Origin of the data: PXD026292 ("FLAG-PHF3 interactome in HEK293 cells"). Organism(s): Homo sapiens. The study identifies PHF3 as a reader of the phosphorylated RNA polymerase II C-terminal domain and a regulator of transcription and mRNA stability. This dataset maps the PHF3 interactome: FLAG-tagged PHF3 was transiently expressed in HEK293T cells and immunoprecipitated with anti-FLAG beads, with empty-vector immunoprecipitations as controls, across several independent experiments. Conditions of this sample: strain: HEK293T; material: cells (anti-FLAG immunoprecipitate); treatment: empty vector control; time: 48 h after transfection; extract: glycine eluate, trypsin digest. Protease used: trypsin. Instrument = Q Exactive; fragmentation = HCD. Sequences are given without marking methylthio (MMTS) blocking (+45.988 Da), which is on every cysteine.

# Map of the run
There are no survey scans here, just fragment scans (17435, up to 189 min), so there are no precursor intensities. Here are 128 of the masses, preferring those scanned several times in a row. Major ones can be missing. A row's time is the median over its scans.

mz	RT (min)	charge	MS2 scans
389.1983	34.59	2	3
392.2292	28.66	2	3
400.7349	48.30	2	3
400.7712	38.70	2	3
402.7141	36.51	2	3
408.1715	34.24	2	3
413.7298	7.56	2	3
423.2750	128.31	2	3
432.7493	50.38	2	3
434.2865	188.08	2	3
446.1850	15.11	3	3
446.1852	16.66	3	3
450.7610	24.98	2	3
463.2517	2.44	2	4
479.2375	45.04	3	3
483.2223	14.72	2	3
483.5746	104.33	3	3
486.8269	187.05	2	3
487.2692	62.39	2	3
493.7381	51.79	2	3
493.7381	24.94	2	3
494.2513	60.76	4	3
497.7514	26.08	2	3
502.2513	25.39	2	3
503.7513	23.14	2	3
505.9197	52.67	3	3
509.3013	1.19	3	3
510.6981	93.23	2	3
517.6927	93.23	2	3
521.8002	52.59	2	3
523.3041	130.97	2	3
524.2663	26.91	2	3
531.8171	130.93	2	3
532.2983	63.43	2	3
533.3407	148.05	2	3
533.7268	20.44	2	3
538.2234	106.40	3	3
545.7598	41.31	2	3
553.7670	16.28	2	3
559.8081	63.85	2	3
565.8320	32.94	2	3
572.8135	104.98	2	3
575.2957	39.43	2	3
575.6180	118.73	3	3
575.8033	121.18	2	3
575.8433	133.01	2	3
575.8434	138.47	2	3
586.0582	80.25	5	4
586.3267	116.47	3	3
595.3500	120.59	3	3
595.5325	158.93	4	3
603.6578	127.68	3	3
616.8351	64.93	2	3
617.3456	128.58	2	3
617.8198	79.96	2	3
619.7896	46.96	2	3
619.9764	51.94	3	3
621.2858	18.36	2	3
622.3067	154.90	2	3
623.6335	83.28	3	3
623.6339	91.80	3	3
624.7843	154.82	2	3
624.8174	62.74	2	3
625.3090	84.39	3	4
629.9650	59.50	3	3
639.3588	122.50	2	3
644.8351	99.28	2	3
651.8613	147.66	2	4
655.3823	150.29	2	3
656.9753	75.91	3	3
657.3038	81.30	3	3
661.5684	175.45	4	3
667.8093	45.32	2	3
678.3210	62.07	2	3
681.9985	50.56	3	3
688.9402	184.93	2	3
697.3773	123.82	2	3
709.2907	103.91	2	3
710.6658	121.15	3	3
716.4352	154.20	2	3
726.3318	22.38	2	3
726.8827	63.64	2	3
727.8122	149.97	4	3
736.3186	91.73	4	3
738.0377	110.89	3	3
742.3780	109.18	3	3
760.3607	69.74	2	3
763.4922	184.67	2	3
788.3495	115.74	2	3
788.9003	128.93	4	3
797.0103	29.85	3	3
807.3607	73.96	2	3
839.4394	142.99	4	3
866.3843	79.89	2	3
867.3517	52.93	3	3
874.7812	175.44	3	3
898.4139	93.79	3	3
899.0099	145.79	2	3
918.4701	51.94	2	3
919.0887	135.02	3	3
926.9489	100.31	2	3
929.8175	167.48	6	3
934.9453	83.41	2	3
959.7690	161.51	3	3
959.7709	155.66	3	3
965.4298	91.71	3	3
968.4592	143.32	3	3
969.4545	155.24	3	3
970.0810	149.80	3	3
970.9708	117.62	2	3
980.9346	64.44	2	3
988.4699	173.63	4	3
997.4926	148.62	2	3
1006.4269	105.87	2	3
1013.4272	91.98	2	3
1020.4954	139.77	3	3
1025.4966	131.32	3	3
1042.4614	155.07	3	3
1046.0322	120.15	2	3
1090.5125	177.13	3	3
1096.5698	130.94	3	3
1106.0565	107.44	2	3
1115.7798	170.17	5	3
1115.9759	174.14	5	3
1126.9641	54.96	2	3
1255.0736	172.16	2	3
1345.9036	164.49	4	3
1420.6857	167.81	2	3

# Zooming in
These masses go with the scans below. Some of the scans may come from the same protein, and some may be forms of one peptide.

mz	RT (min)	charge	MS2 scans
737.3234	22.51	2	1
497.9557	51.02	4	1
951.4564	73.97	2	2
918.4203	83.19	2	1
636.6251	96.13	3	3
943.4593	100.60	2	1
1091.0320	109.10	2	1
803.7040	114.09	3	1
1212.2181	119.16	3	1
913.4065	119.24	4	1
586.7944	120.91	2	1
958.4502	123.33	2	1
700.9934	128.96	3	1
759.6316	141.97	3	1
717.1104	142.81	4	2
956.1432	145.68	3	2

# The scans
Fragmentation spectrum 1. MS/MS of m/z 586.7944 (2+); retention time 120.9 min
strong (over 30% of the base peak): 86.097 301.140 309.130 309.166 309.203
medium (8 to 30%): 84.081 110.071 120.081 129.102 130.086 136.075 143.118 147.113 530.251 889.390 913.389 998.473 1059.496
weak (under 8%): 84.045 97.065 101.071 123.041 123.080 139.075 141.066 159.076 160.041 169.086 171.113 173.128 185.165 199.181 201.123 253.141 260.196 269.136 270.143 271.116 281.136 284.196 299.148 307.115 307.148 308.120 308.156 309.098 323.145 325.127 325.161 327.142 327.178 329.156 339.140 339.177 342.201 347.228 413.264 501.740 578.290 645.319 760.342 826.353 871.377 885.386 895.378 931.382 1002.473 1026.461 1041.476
Shortlist:
- LGLEDFESLK and a sodium ion in place of a proton (+21.982 Da), position not fixed by the fragments	good
Peak labels: 84.045 = immonium E-H2O; 84.081 = immonium K-NH3; 86.097 = immonium L/I; 120.081 = immonium F; 129.102 = y1-H2O+; 130.086 = y1-NH3+; 143.118 = a2+; 147.113 = y1+; 171.113 = b2+; 173.128 = int SL-CO; 201.123 = int SL; 260.196 = y2+; 284.196 = b3+; 347.228 = y3+; 501.740 = y8++; 530.251 = y9++; 645.319 = y5+; 760.342 = y6+; 826.353 = b7+; 871.377 = y7-H2O+; 889.390 = y7+; 895.378 = b8-H2O+; 913.389 = b8+; 1002.473 = y8+; 1041.476 = y9-H2O+; 1059.496 = y9+

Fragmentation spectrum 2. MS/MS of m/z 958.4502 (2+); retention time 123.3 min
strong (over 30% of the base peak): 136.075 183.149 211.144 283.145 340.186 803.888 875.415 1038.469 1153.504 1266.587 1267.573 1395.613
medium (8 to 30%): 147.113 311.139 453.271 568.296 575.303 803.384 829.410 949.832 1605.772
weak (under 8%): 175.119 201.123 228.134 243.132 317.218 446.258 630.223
Shortlist:
- FYPLEIDYGQDEEAVK	firm
Peak labels: 136.075 = immonium Y; 147.113 = y1+; 183.149 = int PL-CO; 211.144 = int PL; 243.132 = int LE; 283.145 = a2+; 311.139 = b2+; 317.218 = y3+; 340.186 = int PLE; 446.258 = y4+; 453.271 = int PLEI; 568.296 = int PLEID; 575.303 = y5+; 803.384 = y14++; 803.888 = y14++ iso1; 875.415 = y8+; 1038.469 = y9+; 1153.504 = y10+; 1266.587 = y11+; 1395.613 = y12+; 1605.772 = y14+

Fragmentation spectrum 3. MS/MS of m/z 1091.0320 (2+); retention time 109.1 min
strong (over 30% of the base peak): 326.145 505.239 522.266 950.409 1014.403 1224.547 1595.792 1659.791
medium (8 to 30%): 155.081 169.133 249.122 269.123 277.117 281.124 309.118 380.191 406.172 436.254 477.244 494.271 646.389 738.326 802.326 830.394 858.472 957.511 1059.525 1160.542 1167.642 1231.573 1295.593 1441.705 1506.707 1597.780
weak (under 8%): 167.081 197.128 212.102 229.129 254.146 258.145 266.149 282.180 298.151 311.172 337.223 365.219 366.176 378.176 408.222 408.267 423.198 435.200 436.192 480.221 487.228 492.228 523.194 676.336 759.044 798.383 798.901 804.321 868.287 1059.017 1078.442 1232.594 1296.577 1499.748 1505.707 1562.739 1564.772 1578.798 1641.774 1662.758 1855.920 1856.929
Shortlist:
- GPGNPVPGPLAPLPDYM[+15.9949]SEEK	firm
Peak labels: 155.081 = b2+; 169.133 = int PV-CO; 197.128 = int PV; 212.102 = b3+; 258.145 = y2-H2O+; 269.123 = int PGN; 282.180 = int PLA; 298.151 = a4+; 309.118 = b4-NH3+; 311.172 = int NPV; 326.145 = b4+; 365.219 = int PGPL; 366.176 = int PGNP; 406.172 = b5-NH3+; 408.222 = int NPVP; 423.198 = b5+; 436.254 = int PGPLA; 492.228 = y4+; 494.271 = a6+; 505.239 = b6-NH3+; 522.266 = b6+; 676.336 = b8+; 738.326 = y6-CH4SO+; 802.326 = y6+; 830.394 = y15++; 950.409 = y8-CH4SO+; 957.511 = b11+; 1014.403 = y8+; 1160.542 = y10-CH4SO+; 1167.642 = b13+; 1224.547 = y10+; 1231.573 = y11-CH4SO+; 1295.593 = y11+; 1505.707 = y13+; 1506.707 = y13+ iso1; 1562.739 = y14+; 1595.792 = y15-CH4SO+; 1641.774 = y15-H2O+; 1659.791 = y15+; 1855.920 = y17+; 1856.929 = y17+ iso1

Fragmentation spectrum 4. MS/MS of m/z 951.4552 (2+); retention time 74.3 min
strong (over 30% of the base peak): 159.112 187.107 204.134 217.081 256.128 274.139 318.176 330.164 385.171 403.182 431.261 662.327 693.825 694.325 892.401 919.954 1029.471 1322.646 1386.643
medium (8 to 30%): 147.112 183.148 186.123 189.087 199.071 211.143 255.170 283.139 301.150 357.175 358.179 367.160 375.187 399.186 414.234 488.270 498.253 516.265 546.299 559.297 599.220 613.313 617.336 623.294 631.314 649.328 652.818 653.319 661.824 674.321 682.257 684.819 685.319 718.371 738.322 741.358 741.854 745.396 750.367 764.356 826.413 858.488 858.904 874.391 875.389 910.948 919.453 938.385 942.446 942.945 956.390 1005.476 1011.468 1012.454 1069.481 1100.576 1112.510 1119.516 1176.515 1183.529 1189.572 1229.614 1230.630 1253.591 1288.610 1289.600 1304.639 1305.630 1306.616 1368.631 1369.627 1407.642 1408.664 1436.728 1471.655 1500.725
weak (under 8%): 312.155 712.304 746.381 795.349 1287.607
Shortlist:
- SVSELPIM[+15.9949]HQDW[+31.9898]LNGK	good
Peak labels: 147.112 = y1+; 159.112 = a2+; 183.148 = int LP-CO; 186.123 = y2-H2O+; 187.107 = b2+; 189.087 = int SE-CO; 199.071 = int SE-H2O; 204.134 = y2+; 211.143 = int LP; 217.081 = int SE; 256.128 = b3-H2O+; 274.139 = b3+; 301.150 = y3-NH3+; 312.155 = int SEL-H2O; 318.176 = y3+; 330.164 = int SEL; 358.179 = int PIM[+15.9949]; 375.187 = a4+; 385.171 = b4-H2O+; 403.182 = b4+; 414.234 = y4-NH3+; 431.261 = y4+; 488.270 = a5+; 498.253 = b5-H2O+; 516.265 = b5+; 599.220 = int HQDW[+31.9898]; 613.313 = b6+; 623.294 = int PIM[+15.9949]HQ; 649.328 = y5+; 661.824 = y11-CH4SO++; 662.327 = y11-CH4SO++ iso1; 684.819 = y11-H2O++; 685.319 = y11-H2O++ iso1; 693.825 = y11++; 694.325 = y11++ iso1; 718.371 = y12-CH4SO++; 738.322 = int PIM[+15.9949]HQD; 741.358 = y12-H2O++; 741.854 = y12-NH3++; 750.367 = y12++; 764.356 = y6+; 875.389 = y7-NH3+; 919.453 = precursor-CH4SO++; 919.954 = precursor-CH4SO++ iso1; 942.446 = precursor-H2O++; 942.945 = precursor-NH3++; 1011.468 = y8-H2O+; 1012.454 = y8-NH3+; 1029.471 = y8+; 1112.510 = y9-CH4SO+; 1176.515 = y9+; 1253.591 = b11+; 1289.600 = y10+; 1322.646 = y11-CH4SO+; 1368.631 = y11-H2O+; 1369.627 = y11-NH3+; 1386.643 = y11+; 1407.642 = b12-CH4SO+; 1471.655 = b12+

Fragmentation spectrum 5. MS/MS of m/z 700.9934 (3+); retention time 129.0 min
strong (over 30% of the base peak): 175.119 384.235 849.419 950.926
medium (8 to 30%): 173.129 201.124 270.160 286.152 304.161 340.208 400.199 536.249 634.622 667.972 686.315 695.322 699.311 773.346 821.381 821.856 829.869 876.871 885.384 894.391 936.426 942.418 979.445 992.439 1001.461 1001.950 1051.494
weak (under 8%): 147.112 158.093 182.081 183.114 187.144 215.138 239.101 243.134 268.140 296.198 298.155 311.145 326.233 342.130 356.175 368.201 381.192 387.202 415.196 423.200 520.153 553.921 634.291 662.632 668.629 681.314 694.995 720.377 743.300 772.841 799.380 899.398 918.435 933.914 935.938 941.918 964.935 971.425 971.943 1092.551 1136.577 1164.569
Shortlist:
- VTLENFYSNLIAQHEER and a calcium ion in place of two protons (+37.947 Da), position not fixed by the fragments	good
Peak labels: 158.093 = y1-NH3+; 173.129 = a2+; 175.119 = y1+; 183.114 = b2-H2O+; 187.144 = int TL-CO; 201.124 = b2+; 215.138 = int TL; 243.134 = int LE; 286.152 = y2-H2O+; 296.198 = b3-H2O+; 304.161 = y2+; 634.291 = y15+++; 667.972 = y16+++; 694.995 = precursor-H2O+++; 695.322 = precursor-NH3+++; 699.311 = y11++; 772.841 = y12++; 829.869 = y13++; 849.419 = b7-H2O+; 885.384 = y14-H2O++; 894.391 = y14++; 899.398 = b15++; 941.918 = y15-H2O++; 942.418 = y15-NH3++; 950.926 = y15++; 992.439 = y16-H2O++; 1001.461 = y16++; 1051.494 = b9-NH3+; 1164.569 = b10-NH3+

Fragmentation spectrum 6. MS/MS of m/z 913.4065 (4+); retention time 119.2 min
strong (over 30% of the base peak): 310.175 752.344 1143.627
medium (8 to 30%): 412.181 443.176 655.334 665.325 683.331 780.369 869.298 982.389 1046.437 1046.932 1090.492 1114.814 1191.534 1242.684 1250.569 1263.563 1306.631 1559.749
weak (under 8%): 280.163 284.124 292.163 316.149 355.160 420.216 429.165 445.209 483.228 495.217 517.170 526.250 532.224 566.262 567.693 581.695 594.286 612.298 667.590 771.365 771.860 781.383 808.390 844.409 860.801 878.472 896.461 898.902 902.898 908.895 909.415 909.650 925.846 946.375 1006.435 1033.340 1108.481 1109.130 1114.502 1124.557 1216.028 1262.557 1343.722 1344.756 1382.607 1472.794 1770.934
Shortlist:
- SIDDTSNFDEFPESDILKPTVATSNHPETDYK with a potassium ion in place of a proton (+37.956 Da); the site is not settled	tentative
Peak labels: 292.163 = y2-H2O+; 310.175 = y2+; 316.149 = b3+; 443.176 = int PETD; 445.209 = y7++; 526.250 = y4+; 532.224 = b5+; 752.344 = y6+; 771.365 = y14-H2O++; 771.860 = y14-NH3++; 780.369 = y14++; 781.383 = y21+++; 844.409 = y15++; 908.895 = precursor-H2O++++; 1033.340 = b9+; 1046.437 = b18++; 1046.932 = b18++ iso1; 1090.492 = y9+; 1114.502 = b30+++; 1191.534 = y10+; 1262.557 = y11+; 1559.749 = y14+

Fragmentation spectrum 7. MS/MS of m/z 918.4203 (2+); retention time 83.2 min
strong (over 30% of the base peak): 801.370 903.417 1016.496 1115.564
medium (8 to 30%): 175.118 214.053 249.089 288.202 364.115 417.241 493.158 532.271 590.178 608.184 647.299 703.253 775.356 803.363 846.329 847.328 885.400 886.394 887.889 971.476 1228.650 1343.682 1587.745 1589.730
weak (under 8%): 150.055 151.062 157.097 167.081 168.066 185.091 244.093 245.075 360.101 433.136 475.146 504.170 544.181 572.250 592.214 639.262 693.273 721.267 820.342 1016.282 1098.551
Shortlist:
- TM[+15.9949]DEDIVIQQDDEIR	firm
Peak labels: 175.118 = y1+; 185.091 = b2-CH4SO+; 244.093 = int QD; 245.075 = int DE; 249.089 = b2+; 288.202 = y2+; 360.101 = int DED; 364.115 = b3+; 417.241 = y3+; 475.146 = b4-H2O+; 493.158 = b4+; 532.271 = y4+; 590.178 = b5-H2O+; 608.184 = b5+; 647.299 = y5+; 693.273 = a6+; 703.253 = b6-H2O+; 721.267 = b6+; 775.356 = y6+; 820.342 = b7+; 885.400 = y7-H2O+; 886.394 = y7-NH3+; 903.417 = y7+; 1016.496 = y8+; 1115.564 = y9+; 1228.650 = y10+; 1343.682 = y11+; 1587.745 = y13+

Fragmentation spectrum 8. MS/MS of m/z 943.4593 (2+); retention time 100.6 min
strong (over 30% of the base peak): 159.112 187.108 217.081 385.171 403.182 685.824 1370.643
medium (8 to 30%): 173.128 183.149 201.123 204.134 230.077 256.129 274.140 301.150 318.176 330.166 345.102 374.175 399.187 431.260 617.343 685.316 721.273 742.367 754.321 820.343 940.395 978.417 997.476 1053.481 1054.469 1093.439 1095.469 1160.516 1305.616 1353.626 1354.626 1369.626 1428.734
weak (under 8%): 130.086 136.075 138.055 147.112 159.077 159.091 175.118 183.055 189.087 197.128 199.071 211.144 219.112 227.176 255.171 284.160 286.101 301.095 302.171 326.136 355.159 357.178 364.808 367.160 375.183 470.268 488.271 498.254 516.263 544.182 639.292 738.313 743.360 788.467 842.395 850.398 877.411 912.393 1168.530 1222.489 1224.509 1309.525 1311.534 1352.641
Relative to scan 4, the neutral mass is about 15.99 Da lighter. Shared peaks include scan 4's b2+, b3+, b4+, b5+, y1+, y2+, y3+ and y4+. Shifted by that mass, divided by the ion's charge: scan 4's y9+ to 1160.516, y11+ to 1370.643, y11++ to 685.824, y12++ to 742.367.
Shortlist:
- SVSELPIM[+31.9898]HQDWLNGK	good
Peak labels: 130.086 = y1-NH3+; 147.112 = y1+; 159.091 = immonium W; 159.112 = a2+; 183.149 = int LP-CO; 187.108 = b2+; 189.087 = int SE-CO; 199.071 = int SE-H2O; 204.134 = y2+; 211.144 = int LP; 217.081 = int SE; 256.129 = b3-H2O+; 274.140 = b3+; 301.095 = int M[+31.9898]H; 301.150 = y3-NH3+; 318.176 = y3+; 330.166 = int SEL; 374.175 = int PIM[+31.9898]; 375.183 = a4+; 385.171 = b4-H2O+; 403.182 = b4+; 431.260 = y4+; 488.271 = a5+; 498.254 = b5-H2O+; 516.263 = b5+; 544.182 = int M[+31.9898]HQD; 617.343 = y5+; 639.292 = int PIM[+31.9898]HQ; 685.824 = y11++; 742.367 = y12++; 754.321 = int PIM[+31.9898]HQD; 850.398 = y14++; 997.476 = y8+; 1160.516 = y9+; 1352.641 = y11-H2O+; 1353.626 = y11-NH3+; 1354.626 = y11-NH3+ iso1; 1370.643 = y11+

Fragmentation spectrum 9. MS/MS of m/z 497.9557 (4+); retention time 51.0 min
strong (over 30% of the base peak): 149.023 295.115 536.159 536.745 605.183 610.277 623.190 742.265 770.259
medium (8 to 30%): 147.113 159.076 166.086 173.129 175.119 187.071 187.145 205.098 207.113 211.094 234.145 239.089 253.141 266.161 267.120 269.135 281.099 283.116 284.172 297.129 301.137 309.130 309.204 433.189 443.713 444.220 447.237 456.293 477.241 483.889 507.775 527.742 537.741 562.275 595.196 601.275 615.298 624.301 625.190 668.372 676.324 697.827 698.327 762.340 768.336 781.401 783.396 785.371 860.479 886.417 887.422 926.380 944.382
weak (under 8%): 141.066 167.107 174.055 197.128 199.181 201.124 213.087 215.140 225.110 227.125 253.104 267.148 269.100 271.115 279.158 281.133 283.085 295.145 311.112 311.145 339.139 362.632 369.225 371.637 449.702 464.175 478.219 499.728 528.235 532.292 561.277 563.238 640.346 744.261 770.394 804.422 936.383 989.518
Shortlist:
- CRDDSFFGETSHNYHK	firm
Peak labels: 147.113 = y1+; 266.161 = y2-H2O+; 267.148 = y2-NH3+; 284.172 = y2+; 339.139 = int SHN; 443.713 = y7++; 447.237 = y3+; 527.742 = y9-H2O++; 528.235 = y9-NH3++; 536.159 = b4+; 536.745 = y9++; 561.277 = y4+; 595.196 = a5+; 601.275 = y10-H2O++; 605.183 = b5-H2O+; 610.277 = y10++; 623.190 = b5+; 698.327 = y5+; 742.265 = a6+; 768.336 = y6-NH3+; 770.259 = b6+; 785.371 = y6+; 886.417 = y7+; 887.422 = y7+ iso1

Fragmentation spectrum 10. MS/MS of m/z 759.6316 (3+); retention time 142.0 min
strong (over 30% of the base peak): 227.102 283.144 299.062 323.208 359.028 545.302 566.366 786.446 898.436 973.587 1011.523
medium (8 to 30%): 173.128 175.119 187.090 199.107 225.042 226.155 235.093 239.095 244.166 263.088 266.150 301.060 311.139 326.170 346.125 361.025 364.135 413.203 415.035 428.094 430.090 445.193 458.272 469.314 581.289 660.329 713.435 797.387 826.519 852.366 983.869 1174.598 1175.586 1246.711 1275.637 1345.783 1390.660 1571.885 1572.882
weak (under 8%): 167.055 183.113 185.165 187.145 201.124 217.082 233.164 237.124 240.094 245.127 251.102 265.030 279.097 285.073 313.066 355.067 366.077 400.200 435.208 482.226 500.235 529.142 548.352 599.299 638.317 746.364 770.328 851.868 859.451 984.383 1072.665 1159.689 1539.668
Shortlist:
- FYCDYCDTYLTHDSPSVR	firm
Peak labels: 175.119 = y1+; 283.144 = a2+; 311.139 = b2+; 366.077 = int CDT; 428.094 = int YCD; 458.272 = y4+; 529.142 = int YCDT; 545.302 = y5+; 638.317 = y11++; 660.329 = y6+; 770.328 = y13++; 797.387 = y7+; 851.868 = y14++; 898.436 = y8+; 983.869 = y16++; 1011.523 = y9+; 1174.598 = y10+; 1275.637 = y11+; 1390.660 = y12+; 1539.668 = y13+

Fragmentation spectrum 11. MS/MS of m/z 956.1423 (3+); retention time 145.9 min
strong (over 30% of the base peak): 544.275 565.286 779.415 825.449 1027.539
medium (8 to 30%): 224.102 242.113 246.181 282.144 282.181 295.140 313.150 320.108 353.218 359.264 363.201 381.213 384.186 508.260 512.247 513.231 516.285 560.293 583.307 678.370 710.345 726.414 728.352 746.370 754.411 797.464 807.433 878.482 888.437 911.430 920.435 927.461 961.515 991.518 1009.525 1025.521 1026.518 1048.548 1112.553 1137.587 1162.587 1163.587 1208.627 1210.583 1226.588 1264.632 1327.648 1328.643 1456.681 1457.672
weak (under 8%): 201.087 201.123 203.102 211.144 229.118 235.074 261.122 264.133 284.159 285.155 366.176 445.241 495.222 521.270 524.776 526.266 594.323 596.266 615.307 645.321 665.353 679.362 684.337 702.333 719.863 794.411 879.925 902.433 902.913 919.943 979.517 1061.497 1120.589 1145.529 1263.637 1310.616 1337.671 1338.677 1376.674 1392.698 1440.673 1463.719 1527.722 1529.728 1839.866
Shortlist:
- TTPPSVYPLAPGSAAQ[+0.9840]TNSM[+15.9949]VTLGCLVK	good
Peak labels: 203.102 = b2+; 224.102 = int PGS-H2O; 242.113 = int PGS; 246.181 = y2+; 282.144 = b3-H2O+; 282.181 = int PLA; 284.159 = int PSV; 313.150 = int APGS; 320.108 = int LGC; 359.264 = y3+; 381.213 = int PPSV; 384.186 = int PGSAA; 445.241 = int YPLA; 508.260 = y4+; 513.231 = int PGSAAQ[+0.9840]; 544.275 = int PPSVY; 565.286 = y5+; 583.307 = b6+; 678.370 = y6+; 728.352 = b7-H2O+; 746.370 = b7+; 779.415 = y7+; 878.482 = y8+; 888.437 = y18-CH4SO++; 911.430 = y18-H2O++; 920.435 = y18++; 961.515 = y9-CH4SO+; 1009.525 = b10-H2O+; 1025.521 = y9+; 1026.518 = y9+ iso1; 1027.539 = b10+; 1048.548 = y10-CH4SO+; 1112.553 = y10+; 1226.588 = y11+; 1263.637 = y12-CH4SO+; 1310.616 = y12-NH3+; 1327.648 = y12+; 1328.643 = y12+ iso1; 1392.698 = b15-H2O+; 1456.681 = y13+; 1457.672 = y13+ iso1; 1463.719 = y14-CH4SO+; 1527.722 = y14+; 1839.866 = y18+

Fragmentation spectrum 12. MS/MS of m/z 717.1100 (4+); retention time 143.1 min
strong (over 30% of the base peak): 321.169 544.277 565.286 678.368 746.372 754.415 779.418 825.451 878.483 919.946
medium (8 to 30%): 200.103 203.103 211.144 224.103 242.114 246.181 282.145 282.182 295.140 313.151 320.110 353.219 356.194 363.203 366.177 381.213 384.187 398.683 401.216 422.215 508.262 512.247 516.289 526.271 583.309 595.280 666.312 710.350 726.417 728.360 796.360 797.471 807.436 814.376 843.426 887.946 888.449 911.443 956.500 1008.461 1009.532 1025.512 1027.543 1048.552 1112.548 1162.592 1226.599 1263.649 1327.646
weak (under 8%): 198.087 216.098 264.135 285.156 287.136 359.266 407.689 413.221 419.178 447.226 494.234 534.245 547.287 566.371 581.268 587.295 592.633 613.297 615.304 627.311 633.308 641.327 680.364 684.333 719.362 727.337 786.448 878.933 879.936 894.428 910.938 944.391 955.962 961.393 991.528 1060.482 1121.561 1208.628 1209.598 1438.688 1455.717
Compared with scan 11, the neutral mass is about 0.99 Da lighter. The peaks in common include scan 11's y5+, y6+, y7+, y8+, y9+, y10+, y11+ and y12+. Moved by the same mass, divided by the ion's charge: that scan's y13+ to 1455.717, y18++ to 919.946.
Shortlist:
- TTPPSVYPLAPGSAAQTNSM[+15.9949]VTLGCLVK	firm
Peak labels: 198.087 = int GSA-H2O; 203.103 = b2+; 216.098 = int GSA; 224.103 = int PGS-H2O; 242.114 = int PGS; 246.181 = y2+; 282.145 = b3-H2O+; 282.182 = int PLA; 287.136 = int GSAA; 313.151 = int APGS; 320.110 = int LGC; 359.266 = y3+; 381.213 = int PPSV; 384.187 = int PGSAA; 419.178 = int GCLV; 447.226 = int PSVY; 508.262 = y4+; 512.247 = int PGSAAQ; 544.277 = int PPSVY; 565.286 = y5+; 583.309 = b6+; 641.327 = int PPSVYP; 678.368 = y6+; 728.360 = y13++; 746.372 = b7+; 779.418 = y7+; 843.426 = b8+; 878.483 = y8+; 887.946 = y18-CH4SO++; 888.449 = y18-CH4SO++ iso1; 910.938 = y18-H2O++; 911.443 = y18-NH3++; 919.946 = y18++; 956.500 = b9+; 1009.532 = b10-H2O+; 1025.512 = y9+; 1027.543 = b10+; 1048.552 = y10-CH4SO+; 1112.548 = y10+; 1162.592 = y11-CH4SO+; 1226.599 = y11+; 1263.649 = y12-CH4SO+; 1327.646 = y12+; 1438.688 = y13-NH3+; 1455.717 = y13+

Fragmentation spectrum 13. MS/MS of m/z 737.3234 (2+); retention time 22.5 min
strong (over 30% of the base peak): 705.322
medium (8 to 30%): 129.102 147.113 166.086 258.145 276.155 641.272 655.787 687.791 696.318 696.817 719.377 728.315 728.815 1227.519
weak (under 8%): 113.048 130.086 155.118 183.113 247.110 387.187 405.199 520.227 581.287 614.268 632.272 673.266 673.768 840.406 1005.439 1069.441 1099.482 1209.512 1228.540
Shortlist:
- VM[+15.9949]EEEGLKDEEK with a sodium ion in place of a proton (+21.982 Da) (unlocalised)	good
Peak labels: 129.102 = y1-H2O+; 130.086 = y1-NH3+; 147.113 = y1+; 183.113 = b2-CH4SO+; 247.110 = b2+; 258.145 = y2-H2O+; 276.155 = y2+; 387.187 = y3-H2O+; 405.199 = y3+; 520.227 = y4+; 614.268 = y10++; 655.787 = y11-CH4SO++; 687.791 = y11++; 705.322 = precursor-CH4SO++; 728.315 = precursor-H2O++; 728.815 = precursor-NH3++; 1069.441 = b9+; 1209.512 = y10-H2O+; 1227.519 = y10+

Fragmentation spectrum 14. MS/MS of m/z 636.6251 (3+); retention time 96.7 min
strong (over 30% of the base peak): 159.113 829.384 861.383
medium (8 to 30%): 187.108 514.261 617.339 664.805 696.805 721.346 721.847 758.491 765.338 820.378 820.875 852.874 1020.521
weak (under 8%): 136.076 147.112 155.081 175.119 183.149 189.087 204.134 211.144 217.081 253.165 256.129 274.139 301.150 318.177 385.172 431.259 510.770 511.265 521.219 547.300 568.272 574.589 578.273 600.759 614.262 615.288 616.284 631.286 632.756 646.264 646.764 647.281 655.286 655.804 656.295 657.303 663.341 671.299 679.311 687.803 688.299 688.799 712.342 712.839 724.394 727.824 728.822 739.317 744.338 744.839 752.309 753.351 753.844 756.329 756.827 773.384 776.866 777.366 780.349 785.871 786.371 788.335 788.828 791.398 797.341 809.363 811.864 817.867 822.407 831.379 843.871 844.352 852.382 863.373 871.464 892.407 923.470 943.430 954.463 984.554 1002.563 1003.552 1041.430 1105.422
Against scan 4, this peptide measures about 5.96 Da heavier. Recurring here: that scan's b2+, b3+, y1+, y2+, y3+ and y4+. Shifted by that mass, divided by the ion's charge: that scan's y11++ to 696.805, y12++ to 753.351.
Shortlist:
- SVSELPIM[+15.9949]HQDWLNGK with a calcium ion in place of two protons (+37.947 Da); the site is not settled	good
Peak labels: 147.112 = y1+; 159.113 = a2+; 187.108 = b2+; 204.134 = y2+; 256.129 = b3-H2O+; 274.139 = b3+; 301.150 = y3-NH3+; 318.177 = y3+; 385.172 = b4-H2O+; 431.259 = y4+; 574.589 = y14+++; 615.288 = precursor-CH4SO+++; 617.339 = y5+; 646.264 = b11++; 646.764 = b11++ iso1; 664.805 = y11-CH4SO++; 687.803 = y11-H2O++; 688.299 = y11-NH3++; 688.799 = y11-NH3++ iso1; 696.805 = y11++; 721.346 = y12-CH4SO++; 721.847 = y12-CH4SO++ iso1; 744.338 = y12-H2O++; 744.839 = y12-NH3++; 752.309 = y6-H2O+; 753.351 = y12++; 785.871 = y13-CH4SO++; 809.363 = y13-NH3++; 817.867 = y13++; 829.384 = y14-CH4SO++; 843.871 = b14-H2O++; 844.352 = b14-NH3++; 852.382 = y14-H2O++; 852.874 = b14++; 861.383 = y14++

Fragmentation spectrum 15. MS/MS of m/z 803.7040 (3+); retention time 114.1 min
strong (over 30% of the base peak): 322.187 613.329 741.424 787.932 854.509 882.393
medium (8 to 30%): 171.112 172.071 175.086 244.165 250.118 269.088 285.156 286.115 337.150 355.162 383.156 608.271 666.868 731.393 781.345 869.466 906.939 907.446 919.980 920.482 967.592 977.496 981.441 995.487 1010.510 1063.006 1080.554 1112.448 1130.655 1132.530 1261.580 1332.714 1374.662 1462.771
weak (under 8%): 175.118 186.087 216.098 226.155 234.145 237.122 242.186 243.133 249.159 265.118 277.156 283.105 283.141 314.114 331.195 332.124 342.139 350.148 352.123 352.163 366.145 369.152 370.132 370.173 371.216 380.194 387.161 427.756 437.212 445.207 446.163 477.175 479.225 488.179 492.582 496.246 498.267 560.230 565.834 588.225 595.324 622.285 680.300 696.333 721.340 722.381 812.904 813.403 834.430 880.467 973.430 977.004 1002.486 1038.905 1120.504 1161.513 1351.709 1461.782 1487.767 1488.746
Shortlist:
- VANYCSTHLLEHITTNEDFR	firm
Peak labels: 171.112 = b2+; 175.118 = y1+; 285.156 = b3+; 322.187 = y2+; 380.194 = int LEH; 437.212 = y3+; 622.285 = y10-H2O++; 680.300 = y5+; 781.345 = y6+; 812.904 = y13++; 813.403 = y13++ iso1; 882.393 = y7+; 906.939 = y15++; 907.446 = y15++ iso1; 981.441 = y16++; 995.487 = y8+; 1132.530 = y9+; 1261.580 = y10+; 1374.662 = y11+

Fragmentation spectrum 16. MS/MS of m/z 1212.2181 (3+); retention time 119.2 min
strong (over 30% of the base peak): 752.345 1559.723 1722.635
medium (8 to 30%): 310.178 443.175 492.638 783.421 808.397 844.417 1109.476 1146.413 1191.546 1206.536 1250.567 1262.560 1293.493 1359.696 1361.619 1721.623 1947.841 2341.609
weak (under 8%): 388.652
Shortlist:
- SIDDTSNFDEFPESDILKPTVATSNHPETDYK + a sodium ion in place of a proton (+21.982 Da) (site open)	tentative
Peak labels: 310.178 = y2+; 443.175 = int PETD; 752.345 = y6+; 844.417 = y15++; 1146.413 = b10+; 1191.546 = y10+; 1206.536 = precursor-NH3+++; 1262.560 = y11+; 1293.493 = b11+; 1361.619 = y12+; 1559.723 = y14+; 1721.623 = b15+; 1722.635 = b15+ iso1; 1947.841 = b17+

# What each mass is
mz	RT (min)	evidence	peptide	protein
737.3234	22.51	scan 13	VM[+15.9949]EEEGLKDEEK with a sodium ion in place of a proton (+21.982 Da) (unlocalised)	STK38
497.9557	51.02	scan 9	CRDDSFFGETSHNYHK	MATR3
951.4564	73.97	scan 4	SVSELPIM[+15.9949]HQDW[+31.9898]LNGK	-
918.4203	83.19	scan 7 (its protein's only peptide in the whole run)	TM[+15.9949]DEDIVIQQDDEIR	POLR2G (rests on one peptide)
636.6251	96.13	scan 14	SVSELPIM[+15.9949]HQDWLNGK plus a calcium ion in place of two protons (+37.947 Da), site not determined	-
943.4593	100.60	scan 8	SVSELPIM[+31.9898]HQDWLNGK	-
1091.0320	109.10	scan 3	GPGNPVPGPLAPLPDYM[+15.9949]SEEK	PRPF8
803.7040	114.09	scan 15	VANYCSTHLLEHITTNEDFR	PPM1B
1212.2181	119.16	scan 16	SIDDTSNFDEFPESDILKPTVATSNHPETDYK and a sodium ion in place of a proton (+21.982 Da), position not fixed by the fragments (only a guess)	STK38, if the peptide is right
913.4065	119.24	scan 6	SIDDTSNFDEFPESDILKPTVATSNHPETDYK plus a potassium ion in place of a proton (+37.956 Da), site not determined (only a guess)	STK38, if the peptide is right
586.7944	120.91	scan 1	LGLEDFESLK with a sodium ion in place of a proton (+21.982 Da) (unlocalised)	STK38
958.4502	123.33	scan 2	FYPLEIDYGQDEEAVK	PARP1
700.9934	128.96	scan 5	VTLENFYSNLIAQHEER plus a calcium ion in place of two protons (+37.947 Da), site not determined	STK38
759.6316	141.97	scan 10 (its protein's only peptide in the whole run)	FYCDYCDTYLTHDSPSVR	SNRPC (rests on one peptide)
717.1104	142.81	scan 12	TTPPSVYPLAPGSAAQTNSM[+15.9949]VTLGCLVK	-
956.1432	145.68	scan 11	TTPPSVYPLAPGSAAQ[+0.9840]TNSM[+15.9949]VTLGCLVK	-

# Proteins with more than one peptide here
- Scans 1, 5 and 13: 3 peptides of Serine/threonine-protein kinase 38 (STK38, Q15208). These scans cover residues 25-41, 51-62 and 84-93 of its 465 residues. Scans 6 and 16 may belong here too.